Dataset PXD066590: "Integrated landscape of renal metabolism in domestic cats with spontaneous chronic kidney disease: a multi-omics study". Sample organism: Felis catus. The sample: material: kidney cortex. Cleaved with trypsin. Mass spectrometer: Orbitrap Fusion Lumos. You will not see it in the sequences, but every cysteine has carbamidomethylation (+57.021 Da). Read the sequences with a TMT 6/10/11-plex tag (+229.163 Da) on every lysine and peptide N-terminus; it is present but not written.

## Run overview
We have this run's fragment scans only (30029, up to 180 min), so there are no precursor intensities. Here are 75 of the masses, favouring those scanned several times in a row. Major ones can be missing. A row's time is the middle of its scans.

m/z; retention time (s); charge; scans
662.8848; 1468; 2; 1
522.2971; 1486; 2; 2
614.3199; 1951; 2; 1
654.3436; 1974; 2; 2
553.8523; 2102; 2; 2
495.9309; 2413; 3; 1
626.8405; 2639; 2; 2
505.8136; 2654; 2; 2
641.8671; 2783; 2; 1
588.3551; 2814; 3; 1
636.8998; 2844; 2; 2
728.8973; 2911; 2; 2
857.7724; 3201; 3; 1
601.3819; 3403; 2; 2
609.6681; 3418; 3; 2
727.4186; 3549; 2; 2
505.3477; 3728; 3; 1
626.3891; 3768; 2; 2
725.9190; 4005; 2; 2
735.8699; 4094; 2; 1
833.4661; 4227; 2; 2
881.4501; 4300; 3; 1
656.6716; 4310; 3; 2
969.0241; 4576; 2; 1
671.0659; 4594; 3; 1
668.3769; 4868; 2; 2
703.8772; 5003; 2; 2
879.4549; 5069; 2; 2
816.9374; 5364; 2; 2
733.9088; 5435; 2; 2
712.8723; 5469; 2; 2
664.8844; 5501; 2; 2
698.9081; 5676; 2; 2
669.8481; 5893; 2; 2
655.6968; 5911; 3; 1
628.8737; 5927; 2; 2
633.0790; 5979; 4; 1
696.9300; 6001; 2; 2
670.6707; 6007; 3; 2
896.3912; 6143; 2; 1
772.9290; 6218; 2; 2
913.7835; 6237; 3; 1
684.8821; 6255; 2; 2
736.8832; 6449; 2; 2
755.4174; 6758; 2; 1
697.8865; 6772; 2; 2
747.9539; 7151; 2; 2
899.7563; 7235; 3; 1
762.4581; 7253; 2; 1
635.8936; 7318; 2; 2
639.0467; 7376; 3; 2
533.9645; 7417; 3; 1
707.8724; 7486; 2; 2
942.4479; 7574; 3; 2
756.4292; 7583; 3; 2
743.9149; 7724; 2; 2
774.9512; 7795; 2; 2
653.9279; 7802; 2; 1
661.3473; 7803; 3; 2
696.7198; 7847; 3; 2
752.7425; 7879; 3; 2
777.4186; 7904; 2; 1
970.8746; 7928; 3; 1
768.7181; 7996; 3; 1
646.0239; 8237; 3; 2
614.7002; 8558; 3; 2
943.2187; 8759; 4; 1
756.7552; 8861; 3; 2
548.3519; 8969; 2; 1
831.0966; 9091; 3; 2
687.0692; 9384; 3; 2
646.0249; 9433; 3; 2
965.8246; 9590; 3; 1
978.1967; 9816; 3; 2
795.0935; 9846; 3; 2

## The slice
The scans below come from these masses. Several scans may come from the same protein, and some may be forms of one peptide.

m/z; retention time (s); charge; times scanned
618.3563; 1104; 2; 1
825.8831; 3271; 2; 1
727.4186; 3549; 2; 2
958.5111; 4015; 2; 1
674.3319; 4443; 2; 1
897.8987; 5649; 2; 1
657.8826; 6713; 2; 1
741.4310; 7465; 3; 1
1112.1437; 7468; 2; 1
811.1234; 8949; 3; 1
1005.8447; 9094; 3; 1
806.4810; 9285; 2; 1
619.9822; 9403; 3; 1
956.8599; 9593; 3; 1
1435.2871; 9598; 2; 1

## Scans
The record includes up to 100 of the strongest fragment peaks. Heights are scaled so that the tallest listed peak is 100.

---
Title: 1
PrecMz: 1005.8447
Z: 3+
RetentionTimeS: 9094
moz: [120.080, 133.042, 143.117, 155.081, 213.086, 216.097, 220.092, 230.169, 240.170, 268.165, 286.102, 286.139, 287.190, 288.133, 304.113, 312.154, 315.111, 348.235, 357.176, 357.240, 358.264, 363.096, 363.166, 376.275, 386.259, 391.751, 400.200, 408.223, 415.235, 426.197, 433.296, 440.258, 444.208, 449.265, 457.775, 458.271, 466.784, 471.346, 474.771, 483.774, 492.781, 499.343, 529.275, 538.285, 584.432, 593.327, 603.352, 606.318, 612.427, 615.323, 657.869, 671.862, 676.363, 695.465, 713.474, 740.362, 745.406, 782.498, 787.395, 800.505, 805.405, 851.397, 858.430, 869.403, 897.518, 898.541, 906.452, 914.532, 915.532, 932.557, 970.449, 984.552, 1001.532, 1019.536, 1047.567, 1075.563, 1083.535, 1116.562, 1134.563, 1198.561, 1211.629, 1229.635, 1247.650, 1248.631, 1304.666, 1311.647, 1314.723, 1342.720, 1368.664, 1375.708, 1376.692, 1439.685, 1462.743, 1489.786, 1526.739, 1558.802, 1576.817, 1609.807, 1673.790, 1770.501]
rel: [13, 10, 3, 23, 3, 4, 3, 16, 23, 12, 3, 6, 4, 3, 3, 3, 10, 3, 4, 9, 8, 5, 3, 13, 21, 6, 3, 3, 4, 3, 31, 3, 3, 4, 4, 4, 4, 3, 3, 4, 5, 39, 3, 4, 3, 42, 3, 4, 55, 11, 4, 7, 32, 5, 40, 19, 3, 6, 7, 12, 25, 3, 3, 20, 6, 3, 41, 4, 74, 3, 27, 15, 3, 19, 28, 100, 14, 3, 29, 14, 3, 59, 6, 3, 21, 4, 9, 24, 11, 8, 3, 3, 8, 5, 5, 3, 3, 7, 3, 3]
Peak labels:
imm. F: 120.080
imm. C(cam): 133.042
int(PG): 155.081
int(SAG): 216.097
whole tag: 230.169
int(PGI): 268.165
int(TSD-H2O): 286.102
int(GLD): 286.139
b1: 287.190
int(TSD): 304.113
int(CPG): 315.111
int(AGLD): 357.176
a2: 358.264
int(SDC): 363.096
int(FSAG): 363.166
y1: 376.275
b2: 386.259
int(PGIF): 415.235
y5-H2O++: 426.197
y2: 433.296
a3: 471.346
b3: 499.343
a4: 584.432
y3: 593.327
b4: 612.427
y4-CH4SO: 676.363
b5-H2O: 695.465
b5: 713.474
y4: 740.362
b6-H2O: 782.498
b6: 800.505
y5-CH4SO: 805.405
y5-H2O: 851.397
y5: 869.403
b7-H2O: 897.518
y6-CH4SO: 906.452
b7: 915.532
y6: 970.449
y7-CH4SO: 1019.536
a8: 1047.567
b8: 1075.563
y7: 1083.535
y8-CH4SO: 1134.563
y8: 1198.561
b10-H2O: 1211.629
b10: 1229.635
y9-CH4SO: 1247.650
y10-CH4SO: 1304.666
y9: 1311.647
a11: 1314.723
b11: 1342.720
y10: 1368.664
y11-CH4SO: 1375.708
y12-CH4SO: 1462.743
b12: 1489.786
y12: 1526.739
b13-H2O: 1558.802
b13: 1576.817
y13-CH4SO: 1609.807
y13: 1673.790
Potential peptides:
1. GVILTSDCPGIFSAGLDLTEM[+15.9949]CGK [confident, 99%]
Protein: Enoyl-CoA delta isomerase 1 (ECI1, A0ABI7WFY7)

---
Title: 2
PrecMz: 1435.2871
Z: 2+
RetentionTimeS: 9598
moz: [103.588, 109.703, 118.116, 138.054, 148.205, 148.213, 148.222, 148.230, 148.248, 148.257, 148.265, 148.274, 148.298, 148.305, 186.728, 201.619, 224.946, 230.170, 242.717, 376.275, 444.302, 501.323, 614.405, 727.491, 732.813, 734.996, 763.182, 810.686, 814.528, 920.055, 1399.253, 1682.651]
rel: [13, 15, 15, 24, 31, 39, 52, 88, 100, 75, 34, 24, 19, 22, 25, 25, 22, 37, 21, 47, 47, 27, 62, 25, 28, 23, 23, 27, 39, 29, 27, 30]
Peak labels:
whole tag: 230.170
y1: 376.275
b2: 444.302
b3: 501.323
b4: 614.405
b5: 727.491
b6: 814.528
Potential peptides:
1. TIGLLSPGFSEDSETEINFLLK at M+1 [fairly confident, 90%]
Protein: Angiotensin-converting enzyme 2 (ACE2, Q56H28)

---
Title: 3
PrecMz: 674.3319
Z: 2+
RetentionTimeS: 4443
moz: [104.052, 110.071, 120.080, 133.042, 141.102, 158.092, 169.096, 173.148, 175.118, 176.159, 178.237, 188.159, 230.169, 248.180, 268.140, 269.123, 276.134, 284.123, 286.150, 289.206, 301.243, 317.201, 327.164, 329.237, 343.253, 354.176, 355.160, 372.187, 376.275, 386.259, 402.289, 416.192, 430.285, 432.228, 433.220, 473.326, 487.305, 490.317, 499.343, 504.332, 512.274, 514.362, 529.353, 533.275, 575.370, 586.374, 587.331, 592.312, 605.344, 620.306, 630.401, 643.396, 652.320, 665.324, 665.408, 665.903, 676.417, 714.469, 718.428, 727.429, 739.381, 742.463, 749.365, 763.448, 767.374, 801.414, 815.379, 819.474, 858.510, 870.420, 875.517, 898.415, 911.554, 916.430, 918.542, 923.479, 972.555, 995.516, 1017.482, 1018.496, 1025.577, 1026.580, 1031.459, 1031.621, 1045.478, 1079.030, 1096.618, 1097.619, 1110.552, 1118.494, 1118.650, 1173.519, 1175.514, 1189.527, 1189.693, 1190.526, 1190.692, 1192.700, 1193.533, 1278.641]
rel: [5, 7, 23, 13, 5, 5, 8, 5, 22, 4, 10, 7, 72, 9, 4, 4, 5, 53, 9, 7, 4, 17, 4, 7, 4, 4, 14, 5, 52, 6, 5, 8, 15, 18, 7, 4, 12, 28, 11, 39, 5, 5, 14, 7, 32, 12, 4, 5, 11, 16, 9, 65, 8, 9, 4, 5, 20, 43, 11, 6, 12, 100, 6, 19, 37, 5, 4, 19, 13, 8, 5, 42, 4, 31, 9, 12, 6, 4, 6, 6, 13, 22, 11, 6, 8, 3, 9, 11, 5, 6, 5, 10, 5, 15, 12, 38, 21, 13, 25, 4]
Peak labels:
imm. M: 104.052
imm. F: 120.080
y1-NH3: 158.092
y1: 175.118
whole tag: 230.169
y2-NH3: 286.150
a1: 289.206
b1: 317.201
b2: 432.228
y3-NH3: 433.220
b3: 533.275
a4: 592.312
b4: 620.306
p-H2O++: 665.324
a5: 739.381
b5-H2O: 749.365
b5: 767.374
y6: 815.379
a6: 870.420
b6: 898.415
y7: 916.430
a7: 1017.482
y8: 1031.459
b7: 1045.478
Potential peptides:
1. SDTSFMFQR [confident, 99%]
Protein: Annexin (ANXA5, A0ABI7ZFW7)

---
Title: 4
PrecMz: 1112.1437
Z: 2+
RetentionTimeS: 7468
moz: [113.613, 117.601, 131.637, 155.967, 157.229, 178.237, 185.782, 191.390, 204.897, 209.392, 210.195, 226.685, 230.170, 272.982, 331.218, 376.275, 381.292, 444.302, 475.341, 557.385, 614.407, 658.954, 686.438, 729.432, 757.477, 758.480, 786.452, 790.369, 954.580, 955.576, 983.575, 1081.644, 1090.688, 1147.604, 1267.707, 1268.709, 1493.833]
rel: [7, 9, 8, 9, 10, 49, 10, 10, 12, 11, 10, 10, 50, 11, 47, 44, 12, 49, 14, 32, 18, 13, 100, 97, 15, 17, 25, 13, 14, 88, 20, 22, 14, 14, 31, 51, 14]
Peak labels:
whole tag: 230.170
b1: 331.218
y1: 376.275
b2: 444.302
y2: 475.341
b3: 557.385
b4: 614.407
y4: 686.438
b5: 729.432
y5: 757.477
y5 13C: 758.480
b6: 786.452
y7: 955.576
b9: 1081.644
b11: 1267.707
b11 13C: 1268.709
Potential peptides:
1. TLLGDGPVVADPTAPNVK at M+1 [confident, 99%]
Protein: Rho GDP dissociation inhibitor beta (ARHGDIB, A0ABI7ZW65)

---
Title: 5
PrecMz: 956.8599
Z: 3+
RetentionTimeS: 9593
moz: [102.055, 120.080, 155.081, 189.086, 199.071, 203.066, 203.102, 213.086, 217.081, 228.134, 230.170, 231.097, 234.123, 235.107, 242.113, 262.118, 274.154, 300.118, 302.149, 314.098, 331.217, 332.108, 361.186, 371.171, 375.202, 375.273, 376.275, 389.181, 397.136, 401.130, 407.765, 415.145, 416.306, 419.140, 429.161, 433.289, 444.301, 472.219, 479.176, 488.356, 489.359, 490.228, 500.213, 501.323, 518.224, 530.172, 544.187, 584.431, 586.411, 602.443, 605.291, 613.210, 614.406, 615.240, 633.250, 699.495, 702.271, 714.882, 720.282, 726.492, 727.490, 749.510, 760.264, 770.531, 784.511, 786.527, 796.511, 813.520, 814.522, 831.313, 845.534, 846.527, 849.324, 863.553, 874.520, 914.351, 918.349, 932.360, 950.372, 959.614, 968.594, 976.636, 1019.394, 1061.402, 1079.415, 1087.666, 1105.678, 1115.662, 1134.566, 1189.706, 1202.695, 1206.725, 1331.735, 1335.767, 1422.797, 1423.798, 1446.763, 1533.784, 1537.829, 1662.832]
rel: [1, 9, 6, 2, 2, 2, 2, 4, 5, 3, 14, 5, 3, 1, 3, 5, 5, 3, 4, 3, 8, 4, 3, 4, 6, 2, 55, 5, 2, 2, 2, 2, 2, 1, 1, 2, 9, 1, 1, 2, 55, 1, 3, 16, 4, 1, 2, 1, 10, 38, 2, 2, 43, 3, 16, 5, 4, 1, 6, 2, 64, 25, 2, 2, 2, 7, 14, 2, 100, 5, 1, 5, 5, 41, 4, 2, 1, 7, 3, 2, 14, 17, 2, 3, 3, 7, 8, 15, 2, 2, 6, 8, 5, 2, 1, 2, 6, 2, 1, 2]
Peak labels:
imm. E: 102.055
imm. F: 120.080
int(PG): 155.081
int(SE-CO): 189.086
int(SE-H2O): 199.071
int(DS): 203.066
int(ET-CO): 203.102
int(ET-H2O): 213.086
int(SE): 217.081
int(IN): 228.134
whole tag: 230.170
int(ET): 231.097
int(NF-CO): 234.123
int(FS): 235.107
int(SPG): 242.113
int(NF): 262.118
int(PGF): 302.149
int(SED-H2O): 314.098
b1: 331.217
int(SED): 332.108
int(INF): 375.202
y1: 376.275
int(SPGF): 389.181
a2: 416.306
int(SEDS): 419.140
b2: 444.301
int(FSED): 479.176
y2: 489.359
b3: 501.323
int(PGFSE): 518.224
y3-H2O: 584.431
a4: 586.411
y3: 602.443
b4: 614.406
int(PGFSED): 633.250
a5: 699.495
b5: 727.490
y4: 749.510
a6: 786.527
b6-H2O: 796.511
b6: 814.522
y5-NH3: 846.527
y5: 863.553
y6-NH3: 959.614
b8: 968.594
y6: 976.636
y7-H2O: 1087.666
y7: 1105.678
b9: 1115.662
y8-NH3: 1189.706
b10: 1202.695
y8: 1206.725
b11: 1331.735
y9: 1335.767
y10: 1422.797
y10 13C: 1423.798
b12: 1446.763
b13: 1533.784
y11: 1537.829
b14: 1662.832
Potential peptides:
1. TIGLLSPGFSEDSETEINFLLK [confident, 99%]
Protein: Angiotensin-converting enzyme 2 (ACE2, Q56H28)

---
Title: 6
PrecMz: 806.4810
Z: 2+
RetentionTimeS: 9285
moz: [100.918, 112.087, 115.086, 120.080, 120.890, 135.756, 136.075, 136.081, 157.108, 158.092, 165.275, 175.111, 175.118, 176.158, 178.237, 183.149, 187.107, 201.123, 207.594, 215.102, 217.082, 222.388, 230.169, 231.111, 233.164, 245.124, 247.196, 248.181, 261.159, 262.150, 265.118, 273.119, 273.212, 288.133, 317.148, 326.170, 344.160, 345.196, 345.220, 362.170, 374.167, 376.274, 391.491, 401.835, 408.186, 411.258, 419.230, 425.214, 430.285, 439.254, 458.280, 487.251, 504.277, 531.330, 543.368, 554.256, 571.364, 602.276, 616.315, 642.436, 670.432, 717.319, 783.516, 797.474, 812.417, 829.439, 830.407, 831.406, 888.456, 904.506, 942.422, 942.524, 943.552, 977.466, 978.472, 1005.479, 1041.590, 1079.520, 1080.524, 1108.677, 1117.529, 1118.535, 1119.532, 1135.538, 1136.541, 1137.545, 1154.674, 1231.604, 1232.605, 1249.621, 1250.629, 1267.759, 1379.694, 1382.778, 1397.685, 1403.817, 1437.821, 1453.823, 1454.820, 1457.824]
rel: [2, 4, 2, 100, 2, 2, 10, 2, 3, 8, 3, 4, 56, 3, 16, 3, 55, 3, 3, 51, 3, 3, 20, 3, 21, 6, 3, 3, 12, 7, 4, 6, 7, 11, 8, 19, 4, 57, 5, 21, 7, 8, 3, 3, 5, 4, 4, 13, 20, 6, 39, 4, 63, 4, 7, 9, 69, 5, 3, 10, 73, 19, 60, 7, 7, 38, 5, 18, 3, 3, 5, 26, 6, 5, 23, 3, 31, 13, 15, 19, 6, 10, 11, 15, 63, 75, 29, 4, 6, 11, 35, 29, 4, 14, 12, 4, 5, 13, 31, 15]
Peak labels:
imm. R-NH3: 112.087
y1-H2O: 157.108
y1-NH3: 158.092
y1: 175.118
int(TD): 217.082
whole tag: 230.169
y2-NH3: 273.119
int(PLD): 326.170
b1: 345.196
y3-NH3: 374.167
a2: 430.285
int(LPLD): 439.254
b2: 458.280
y4-NH3: 487.251
y4: 504.277
a3: 543.368
b3: 571.364
y5-NH3: 602.276
a4: 642.436
b4: 670.432
b5: 783.516
p-H2O++: 797.474
y7-NH3: 812.417
y7: 829.439
y8: 942.524
y9: 1041.590
b8: 1108.677
y10: 1154.674
y11: 1267.759
Potential peptides:
1. DILVLPLDLTDR [confident, 99%]
Protein: Dehydrogenase/reductase 7 (DHRS7, A0ABI7ZD10)

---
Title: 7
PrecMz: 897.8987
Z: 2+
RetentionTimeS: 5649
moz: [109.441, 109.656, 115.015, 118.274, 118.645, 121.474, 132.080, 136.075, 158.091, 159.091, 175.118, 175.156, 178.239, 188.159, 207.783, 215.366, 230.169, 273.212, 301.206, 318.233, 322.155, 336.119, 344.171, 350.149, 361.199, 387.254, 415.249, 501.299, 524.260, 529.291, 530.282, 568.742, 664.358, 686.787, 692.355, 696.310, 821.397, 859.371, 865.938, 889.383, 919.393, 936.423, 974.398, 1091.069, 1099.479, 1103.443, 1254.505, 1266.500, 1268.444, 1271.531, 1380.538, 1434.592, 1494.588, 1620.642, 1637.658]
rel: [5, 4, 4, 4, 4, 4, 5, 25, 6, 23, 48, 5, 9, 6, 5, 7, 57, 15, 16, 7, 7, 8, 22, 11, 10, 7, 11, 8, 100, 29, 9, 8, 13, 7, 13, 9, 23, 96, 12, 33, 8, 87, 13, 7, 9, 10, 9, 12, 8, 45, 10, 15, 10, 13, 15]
Peak labels:
imm. Y: 136.075
y1-NH3: 158.091
imm. W: 159.091
y1: 175.118
whole tag: 230.169
a1: 273.212
b1: 301.206
int(YW-CO): 322.155
int(DYG): 336.119
y2-NH3: 344.171
int(YW): 350.149
y2: 361.199
a2: 387.254
b2: 415.249
a3: 501.299
y3: 524.260
b3: 529.291
a4: 664.358
b4: 692.355
y5: 696.310
b5: 821.397
y6: 859.371
p-NH3++: 889.383
b6-NH3: 919.393
b6: 936.423
y7: 974.398
b7: 1099.479
y8: 1103.443
b9-NH3: 1254.505
y9: 1266.500
b9: 1271.531
y10: 1380.538
b10: 1434.592
y11: 1494.588
Potential peptides:
1. ANNYEDYGDYWR [confident, 99%]
Protein: Angiotensin-converting enzyme 2 (ACE2, Q56H28)

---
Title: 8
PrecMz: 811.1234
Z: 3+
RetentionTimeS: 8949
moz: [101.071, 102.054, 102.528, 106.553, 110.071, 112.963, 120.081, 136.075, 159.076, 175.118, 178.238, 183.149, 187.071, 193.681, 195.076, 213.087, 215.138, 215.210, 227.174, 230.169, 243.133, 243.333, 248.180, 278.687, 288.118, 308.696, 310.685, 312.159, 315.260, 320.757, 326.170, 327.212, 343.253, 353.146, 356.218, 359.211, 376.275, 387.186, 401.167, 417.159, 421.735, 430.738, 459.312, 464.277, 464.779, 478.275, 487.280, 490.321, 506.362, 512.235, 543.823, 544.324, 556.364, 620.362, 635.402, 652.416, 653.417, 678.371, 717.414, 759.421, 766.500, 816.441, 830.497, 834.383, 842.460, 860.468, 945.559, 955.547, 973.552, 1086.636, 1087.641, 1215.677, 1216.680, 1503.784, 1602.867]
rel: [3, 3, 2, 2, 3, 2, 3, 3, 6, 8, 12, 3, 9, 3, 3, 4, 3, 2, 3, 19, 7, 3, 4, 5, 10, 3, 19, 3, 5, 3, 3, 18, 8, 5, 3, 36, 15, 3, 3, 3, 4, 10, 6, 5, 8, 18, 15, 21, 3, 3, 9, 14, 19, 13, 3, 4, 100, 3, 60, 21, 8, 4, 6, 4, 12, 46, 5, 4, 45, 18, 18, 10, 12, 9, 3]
Peak labels:
imm. E: 102.054
imm. F: 120.081
int(TG): 159.076
int(GE): 187.071
int(TI): 215.138
int(IL): 227.174
whole tag: 230.169
int(LE): 243.133
y3-CH4SO++: 278.687
int(ETG): 288.118
y3++: 310.685
a1: 315.260
y4-CH4SO++: 327.212
b1: 343.253
int(ILE): 356.218
y4++: 359.211
y1: 376.275
int(GDTI): 387.186
int(ETGE): 417.159
y2-CH4SO: 459.312
b2: 490.321
y3-CH4SO: 556.364
y3: 620.362
y4-CH4SO: 653.417
y4: 717.414
b5: 759.421
y5-CH4SO: 766.500
y5: 830.497
b6-H2O: 842.460
b6: 860.468
a7: 945.559
b7-H2O: 955.547
b7: 973.552
b8: 1086.636
b8 13C: 1087.641
b9: 1215.677
y9: 1216.680
Potential peptides:
1. IFPGDTILETGEVIPPM[+15.9949]K [confident, 99%]
Protein: NADH dehydrogenase [ubiquinone] 1 beta subcomplex subunit 6 (NDUFB6, A0ABI7X971)

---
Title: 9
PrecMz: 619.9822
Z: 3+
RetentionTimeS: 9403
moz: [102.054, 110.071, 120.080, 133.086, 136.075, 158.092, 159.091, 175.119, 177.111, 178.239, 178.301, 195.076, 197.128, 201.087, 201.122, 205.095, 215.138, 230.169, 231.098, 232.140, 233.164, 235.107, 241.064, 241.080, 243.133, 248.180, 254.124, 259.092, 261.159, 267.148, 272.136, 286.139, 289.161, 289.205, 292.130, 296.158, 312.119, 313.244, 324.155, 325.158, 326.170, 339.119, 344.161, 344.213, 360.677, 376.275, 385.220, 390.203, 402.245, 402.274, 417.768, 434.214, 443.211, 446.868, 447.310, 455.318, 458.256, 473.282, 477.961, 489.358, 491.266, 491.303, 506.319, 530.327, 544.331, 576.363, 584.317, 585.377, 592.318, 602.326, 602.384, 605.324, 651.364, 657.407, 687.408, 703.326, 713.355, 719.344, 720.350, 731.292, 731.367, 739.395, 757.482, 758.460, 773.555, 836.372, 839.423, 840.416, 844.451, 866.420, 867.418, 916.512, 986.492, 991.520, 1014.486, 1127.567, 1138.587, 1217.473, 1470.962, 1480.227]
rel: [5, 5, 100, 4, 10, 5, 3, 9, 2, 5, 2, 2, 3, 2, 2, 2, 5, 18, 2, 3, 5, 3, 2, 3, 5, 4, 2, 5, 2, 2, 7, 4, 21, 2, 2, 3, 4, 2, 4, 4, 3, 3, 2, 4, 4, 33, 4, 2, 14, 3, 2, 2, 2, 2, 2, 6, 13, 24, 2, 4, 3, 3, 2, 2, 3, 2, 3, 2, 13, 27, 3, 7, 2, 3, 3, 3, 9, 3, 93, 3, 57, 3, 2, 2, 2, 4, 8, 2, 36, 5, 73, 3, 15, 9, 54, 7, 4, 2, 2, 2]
Peak labels:
imm. E: 102.054
imm. F: 120.080
y1-NH3: 158.092
y1: 175.119
int(EA): 201.087
int(IE-CO): 215.138
whole tag: 230.169
int(EE-CO): 231.098
y2: 232.140
int(FI-CO): 233.164
int(EE-H2O): 241.080
int(IE): 243.133
int(EE): 259.092
int(FI): 261.159
y3-NH3: 272.136
y3: 289.161
b1: 344.213
y4-NH3: 385.220
int(FIE): 390.203
y4: 402.245
int(IEEA): 443.211
b2: 458.256
y5: 473.282
y6-H2O: 584.317
y6: 602.326
b3: 605.324
b4-NH3: 703.326
y7-H2O: 713.355
b4: 720.350
y7: 731.367
a5: 839.423
y8: 844.451
b5: 867.418
a6: 986.492
y9: 991.520
b6: 1014.486
b7: 1127.567
y10: 1138.587
Potential peptides:
1. NNFDFFIEEALGGR [confident, 99%]
Protein: UDP-glucuronosyltransferase (UGT3A2, A0ABI7Y5G0)

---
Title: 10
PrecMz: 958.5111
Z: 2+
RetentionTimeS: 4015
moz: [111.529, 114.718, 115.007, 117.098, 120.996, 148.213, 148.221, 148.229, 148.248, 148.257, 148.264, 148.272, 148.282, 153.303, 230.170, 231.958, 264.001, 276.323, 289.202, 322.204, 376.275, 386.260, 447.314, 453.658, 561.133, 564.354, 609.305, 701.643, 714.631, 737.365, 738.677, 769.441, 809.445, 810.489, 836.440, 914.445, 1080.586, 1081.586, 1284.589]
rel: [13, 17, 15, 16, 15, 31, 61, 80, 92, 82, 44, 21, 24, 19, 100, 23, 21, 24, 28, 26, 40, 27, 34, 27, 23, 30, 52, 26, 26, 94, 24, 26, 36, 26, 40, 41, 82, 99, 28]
Peak labels:
whole tag: 230.170
y1: 376.275
y3: 564.354
b3: 609.305
b4: 737.365
b5: 836.440
y8: 1080.586
y8 13C: 1081.586
Potential peptides:
1. SYEQVPSQGFTSK [fairly confident, 90%]
Protein: Tight junction protein 1 (TJP1, A0ABI7WLL3)

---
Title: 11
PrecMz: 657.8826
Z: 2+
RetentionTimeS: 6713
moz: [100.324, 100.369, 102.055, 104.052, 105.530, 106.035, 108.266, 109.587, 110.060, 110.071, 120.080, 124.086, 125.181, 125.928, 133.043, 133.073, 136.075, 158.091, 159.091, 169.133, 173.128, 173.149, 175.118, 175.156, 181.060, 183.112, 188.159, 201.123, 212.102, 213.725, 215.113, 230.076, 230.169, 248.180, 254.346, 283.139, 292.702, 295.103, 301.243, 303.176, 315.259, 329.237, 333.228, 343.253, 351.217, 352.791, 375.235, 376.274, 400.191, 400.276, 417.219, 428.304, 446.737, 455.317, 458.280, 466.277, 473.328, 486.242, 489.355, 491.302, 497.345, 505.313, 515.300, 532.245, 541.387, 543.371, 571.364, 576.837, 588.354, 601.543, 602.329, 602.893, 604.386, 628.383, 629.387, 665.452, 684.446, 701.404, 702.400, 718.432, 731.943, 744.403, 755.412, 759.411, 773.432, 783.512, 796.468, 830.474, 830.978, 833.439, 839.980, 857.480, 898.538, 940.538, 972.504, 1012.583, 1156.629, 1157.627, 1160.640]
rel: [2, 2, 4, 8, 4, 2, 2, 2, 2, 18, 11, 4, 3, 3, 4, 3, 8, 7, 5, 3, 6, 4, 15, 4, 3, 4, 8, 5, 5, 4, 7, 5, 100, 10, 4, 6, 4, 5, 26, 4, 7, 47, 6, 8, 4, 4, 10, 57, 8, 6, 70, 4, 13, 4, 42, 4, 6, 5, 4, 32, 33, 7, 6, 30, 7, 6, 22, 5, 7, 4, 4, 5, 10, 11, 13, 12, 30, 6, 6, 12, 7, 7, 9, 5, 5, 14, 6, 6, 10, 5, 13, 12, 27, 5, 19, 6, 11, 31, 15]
Peak labels:
y1-NH3: 158.091
y1: 175.118
y2-NH3: 215.113
whole tag: 230.169
y3: 303.176
a1: 315.259
b1: 343.253
y4-NH3: 400.191
y4: 417.219
b2: 458.280
y5: 532.245
a3: 543.371
b3: 571.364
b4: 684.446
y7: 744.403
b5: 783.512
y8: 857.480
b6: 898.538
y9: 972.504
b7: 1012.583
Potential peptides:
1. IDILVN[+0.9840]NAGR [confident, 99%]
Protein: Dehydrogenase/reductase 7 (DHRS7, A0ABI7ZD10)

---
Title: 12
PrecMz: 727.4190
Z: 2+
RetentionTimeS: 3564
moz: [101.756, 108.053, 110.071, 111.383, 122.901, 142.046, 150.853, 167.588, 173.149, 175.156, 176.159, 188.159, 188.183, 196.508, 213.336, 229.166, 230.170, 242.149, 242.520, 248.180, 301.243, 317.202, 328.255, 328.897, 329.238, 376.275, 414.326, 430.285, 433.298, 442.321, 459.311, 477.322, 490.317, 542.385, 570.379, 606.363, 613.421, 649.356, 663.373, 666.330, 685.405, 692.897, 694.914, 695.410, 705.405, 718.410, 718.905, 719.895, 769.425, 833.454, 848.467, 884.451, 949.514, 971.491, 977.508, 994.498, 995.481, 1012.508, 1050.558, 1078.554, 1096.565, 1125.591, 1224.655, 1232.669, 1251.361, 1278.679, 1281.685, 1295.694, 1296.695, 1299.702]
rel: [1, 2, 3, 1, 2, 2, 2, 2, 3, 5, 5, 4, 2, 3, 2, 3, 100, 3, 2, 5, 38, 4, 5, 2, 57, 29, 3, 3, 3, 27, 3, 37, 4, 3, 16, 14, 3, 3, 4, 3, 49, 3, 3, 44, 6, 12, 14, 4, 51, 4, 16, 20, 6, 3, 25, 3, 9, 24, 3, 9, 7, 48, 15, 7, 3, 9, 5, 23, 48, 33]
Peak labels:
whole tag: 230.170
int(IQ): 242.149
a1: 301.243
b1: 329.238
y1: 376.275
a2: 414.326
b2: 442.321
y2-H2O: 459.311
y2: 477.322
a3: 542.385
b3: 570.379
y3: 606.363
b4: 685.405
p-H2O++: 718.410
p-NH3++: 718.905
y4: 769.425
b5: 848.467
y5: 884.451
a6: 949.514
b6: 977.508
y6-H2O: 994.498
y6-NH3: 995.481
y6: 1012.508
a7: 1050.558
b7: 1078.554
y7: 1125.591
Potential peptides:
1. VIQDYETK [confident, 99%]
Protein: Purine nucleoside phosphorylase (PNP, A0ABI7XWD4)

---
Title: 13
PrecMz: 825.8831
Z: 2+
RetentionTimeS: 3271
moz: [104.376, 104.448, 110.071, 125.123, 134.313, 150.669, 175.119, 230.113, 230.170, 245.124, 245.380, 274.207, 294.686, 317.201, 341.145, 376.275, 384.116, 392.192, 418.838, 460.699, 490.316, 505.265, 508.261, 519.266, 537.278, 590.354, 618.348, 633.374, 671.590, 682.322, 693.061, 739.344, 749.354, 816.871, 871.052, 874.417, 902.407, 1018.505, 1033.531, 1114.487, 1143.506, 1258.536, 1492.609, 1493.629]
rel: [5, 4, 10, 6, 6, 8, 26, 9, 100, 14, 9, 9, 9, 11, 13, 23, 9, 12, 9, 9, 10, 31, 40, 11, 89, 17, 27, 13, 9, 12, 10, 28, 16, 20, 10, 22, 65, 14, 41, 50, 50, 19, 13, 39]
Peak labels:
y1: 175.119
whole tag: 230.170
y2-NH3: 245.124
int(PDQ): 341.145
y3-NH3: 392.192
b2: 508.261
y4-H2O: 519.266
y4: 537.278
b4: 682.322
b5: 739.344
y6: 749.354
p-H2O++: 816.871
a6: 874.417
b6: 902.407
b8: 1114.487
y10: 1143.506
y11: 1258.536
Potential peptides:
1. YDSSGYPDQFSR [confident, 99%]
Protein: Tight junction protein 1 (TJP1, A0ABI7WLL3)
Probably mixed in: SMGLPTSDEQK/2 at m/z 825.94, with y1 376.275, b3 505.265, b4 618.348, y3 633.374, b8 1018.505, y7 1033.531

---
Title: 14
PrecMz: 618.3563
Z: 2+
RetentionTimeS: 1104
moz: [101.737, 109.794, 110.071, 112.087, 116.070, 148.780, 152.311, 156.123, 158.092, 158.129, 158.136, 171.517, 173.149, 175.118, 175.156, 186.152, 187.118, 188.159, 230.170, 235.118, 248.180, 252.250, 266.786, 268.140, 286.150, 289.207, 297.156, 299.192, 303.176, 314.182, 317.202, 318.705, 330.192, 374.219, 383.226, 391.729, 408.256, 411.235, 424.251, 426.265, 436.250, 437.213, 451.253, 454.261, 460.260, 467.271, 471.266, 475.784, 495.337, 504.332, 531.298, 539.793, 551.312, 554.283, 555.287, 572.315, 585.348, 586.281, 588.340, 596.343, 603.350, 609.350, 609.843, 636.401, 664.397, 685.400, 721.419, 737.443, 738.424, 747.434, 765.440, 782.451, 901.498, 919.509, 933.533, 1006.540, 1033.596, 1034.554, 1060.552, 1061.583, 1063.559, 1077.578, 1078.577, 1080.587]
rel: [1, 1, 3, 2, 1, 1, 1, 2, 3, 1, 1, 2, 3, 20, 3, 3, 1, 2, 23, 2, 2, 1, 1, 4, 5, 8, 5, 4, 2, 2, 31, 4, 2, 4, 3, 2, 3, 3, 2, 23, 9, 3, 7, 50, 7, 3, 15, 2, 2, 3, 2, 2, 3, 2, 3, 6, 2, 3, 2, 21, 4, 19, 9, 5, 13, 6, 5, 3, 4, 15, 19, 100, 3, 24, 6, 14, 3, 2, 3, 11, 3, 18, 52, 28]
Peak labels:
imm. H: 110.071
imm. R-NH3: 112.087
y1-NH3: 158.092
y1: 175.118
whole tag: 230.170
int(HP): 235.118
y2-NH3: 286.150
a1: 289.207
int(PAQ): 297.156
y2: 303.176
b1: 317.202
b5++: 383.226
y7++: 391.729
a2: 426.265
b2-H2O: 436.250
y8-H2O++: 451.253
b2: 454.261
y8++: 460.260
b7++: 467.271
y4: 471.266
b8++: 531.298
b3: 551.312
y5-NH3: 555.287
y5: 572.315
p-H2O++: 609.350
p-NH3++: 609.843
a4: 636.401
b4: 664.397
y6: 685.400
b5-H2O: 747.434
b5: 765.440
y7: 782.451
y8-H2O: 901.498
y8: 919.509
b7: 933.533
a8: 1033.596
b8: 1061.583
Potential peptides:
1. SHPLTPAQR [confident, 99%]
Protein: UDP-glucuronosyltransferase (UGT3A2, A0ABI7Y5G0)

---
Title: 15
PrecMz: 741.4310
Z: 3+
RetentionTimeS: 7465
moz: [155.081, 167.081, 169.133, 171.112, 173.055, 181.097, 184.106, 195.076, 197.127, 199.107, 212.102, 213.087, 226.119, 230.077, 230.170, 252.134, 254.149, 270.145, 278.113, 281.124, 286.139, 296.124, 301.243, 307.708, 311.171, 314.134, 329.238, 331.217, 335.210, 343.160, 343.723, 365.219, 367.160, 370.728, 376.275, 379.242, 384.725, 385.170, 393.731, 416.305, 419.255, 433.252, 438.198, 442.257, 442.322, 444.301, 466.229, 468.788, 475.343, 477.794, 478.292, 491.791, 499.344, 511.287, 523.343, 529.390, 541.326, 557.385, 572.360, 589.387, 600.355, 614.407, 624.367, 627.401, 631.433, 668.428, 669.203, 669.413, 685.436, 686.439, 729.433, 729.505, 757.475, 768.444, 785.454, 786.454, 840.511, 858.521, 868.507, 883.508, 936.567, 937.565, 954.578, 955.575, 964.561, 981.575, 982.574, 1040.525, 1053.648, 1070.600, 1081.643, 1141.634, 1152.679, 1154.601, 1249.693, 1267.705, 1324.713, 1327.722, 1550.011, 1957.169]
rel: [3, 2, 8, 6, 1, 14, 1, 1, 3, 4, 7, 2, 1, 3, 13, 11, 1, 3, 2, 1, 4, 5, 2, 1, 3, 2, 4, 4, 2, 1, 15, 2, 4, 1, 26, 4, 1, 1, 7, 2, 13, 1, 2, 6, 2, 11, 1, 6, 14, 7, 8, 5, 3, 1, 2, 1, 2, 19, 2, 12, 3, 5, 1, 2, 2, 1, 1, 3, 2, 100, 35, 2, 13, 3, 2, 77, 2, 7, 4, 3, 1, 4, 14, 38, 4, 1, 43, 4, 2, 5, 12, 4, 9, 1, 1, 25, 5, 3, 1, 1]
Peak labels:
int(GP): 155.081
int(PV-CO): 169.133
int(LG): 171.112
int(GD): 173.055
int(PT-H2O): 181.097
int(PN-CO): 184.106
int(PV): 197.127
int(PT): 199.107
int(PN): 212.102
int(DP): 213.087
int(GDG): 230.077
whole tag: 230.170
int(PTA-H2O): 252.134
int(GPV): 254.149
int(PTA): 270.145
int(LGD): 286.139
int(DPT-H2O): 296.124
int(PNV): 311.171
int(DPT): 314.134
b1: 331.217
y4-NH3++: 335.210
int(LGDG): 343.160
y4++: 343.723
y5-NH3++: 370.728
y1: 376.275
y5++: 379.242
int(ADPT): 385.170
a2: 416.305
b2: 444.301
y2: 475.343
y7++: 478.292
a3: 529.390
b3: 557.385
y3-NH3: 572.360
y3: 589.387
b4: 614.407
y4-H2O: 668.428
y4-NH3: 669.413
y4: 686.439
b5: 729.433
y5: 757.475
b6-H2O: 768.444
b6: 786.454
y6-H2O: 840.511
y6: 858.521
b7: 883.508
y7-H2O: 937.565
a8: 954.578
y7: 955.575
b8-H2O: 964.561
b8: 982.574
a9: 1053.648
y8: 1070.600
b9: 1081.643
y9: 1141.634
b10: 1152.679
b11-H2O: 1249.693
b11: 1267.705
Potential peptides:
1. TLLGDGPVVADPTAPNVK [confident, 99%]
Protein: Rho GDP dissociation inhibitor beta (ARHGDIB, A0ABI7ZW65)

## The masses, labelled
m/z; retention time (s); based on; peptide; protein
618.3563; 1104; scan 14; SHPLTPAQR; UGT3A2
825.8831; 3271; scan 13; YDSSGYPDQFSR; TJP1
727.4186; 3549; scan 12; VIQDYETK; PNP
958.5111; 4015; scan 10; SYEQVPSQGFTSK; TJP1
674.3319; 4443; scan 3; SDTSFMFQR; ANXA5
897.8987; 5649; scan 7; ANNYEDYGDYWR; ACE2
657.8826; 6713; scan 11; IDILVN[+0.9840]NAGR; DHRS7
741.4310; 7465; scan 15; TLLGDGPVVADPTAPNVK; ARHGDIB
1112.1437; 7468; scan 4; TLLGDGPVVADPTAPNVK at M+1; ARHGDIB
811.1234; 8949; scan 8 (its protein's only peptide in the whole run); IFPGDTILETGEVIPPM[+15.9949]K; NDUFB6 (rests on one peptide)
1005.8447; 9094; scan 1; GVILTSDCPGIFSAGLDLTEM[+15.9949]CGK; ECI1
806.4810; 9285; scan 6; DILVLPLDLTDR; DHRS7
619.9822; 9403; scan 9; NNFDFFIEEALGGR; UGT3A2
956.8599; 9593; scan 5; TIGLLSPGFSEDSETEINFLLK; ACE2
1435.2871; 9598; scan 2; TIGLLSPGFSEDSETEINFLLK at M+1; ACE2

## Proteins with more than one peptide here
- Scans 2, 5 and 7: 2 peptides of Angiotensin-converting enzyme 2 (ACE2, Q56H28). These scans cover residues 193-204 and 420-441 of its 805 residues.
- Scans 6 and 11: 2 peptides of Dehydrogenase/reductase 7 (DHRS7, A0ABI7ZD10). These scans cover residues 104-115 and 132-141 of its 339 residues.
- Scans 9 and 14: 2 peptides of UDP-glucuronosyltransferase (UGT3A2, A0ABI7Y5G0). These scans cover residues 91-104 and 446-454 of its 523 residues.
- Scans 10 and 13: 2 peptides of Tight junction protein 1 (TJP1, A0ABI7WLL3). These scans cover residues 1287-1298 and 1424-1436 of its 1994 residues.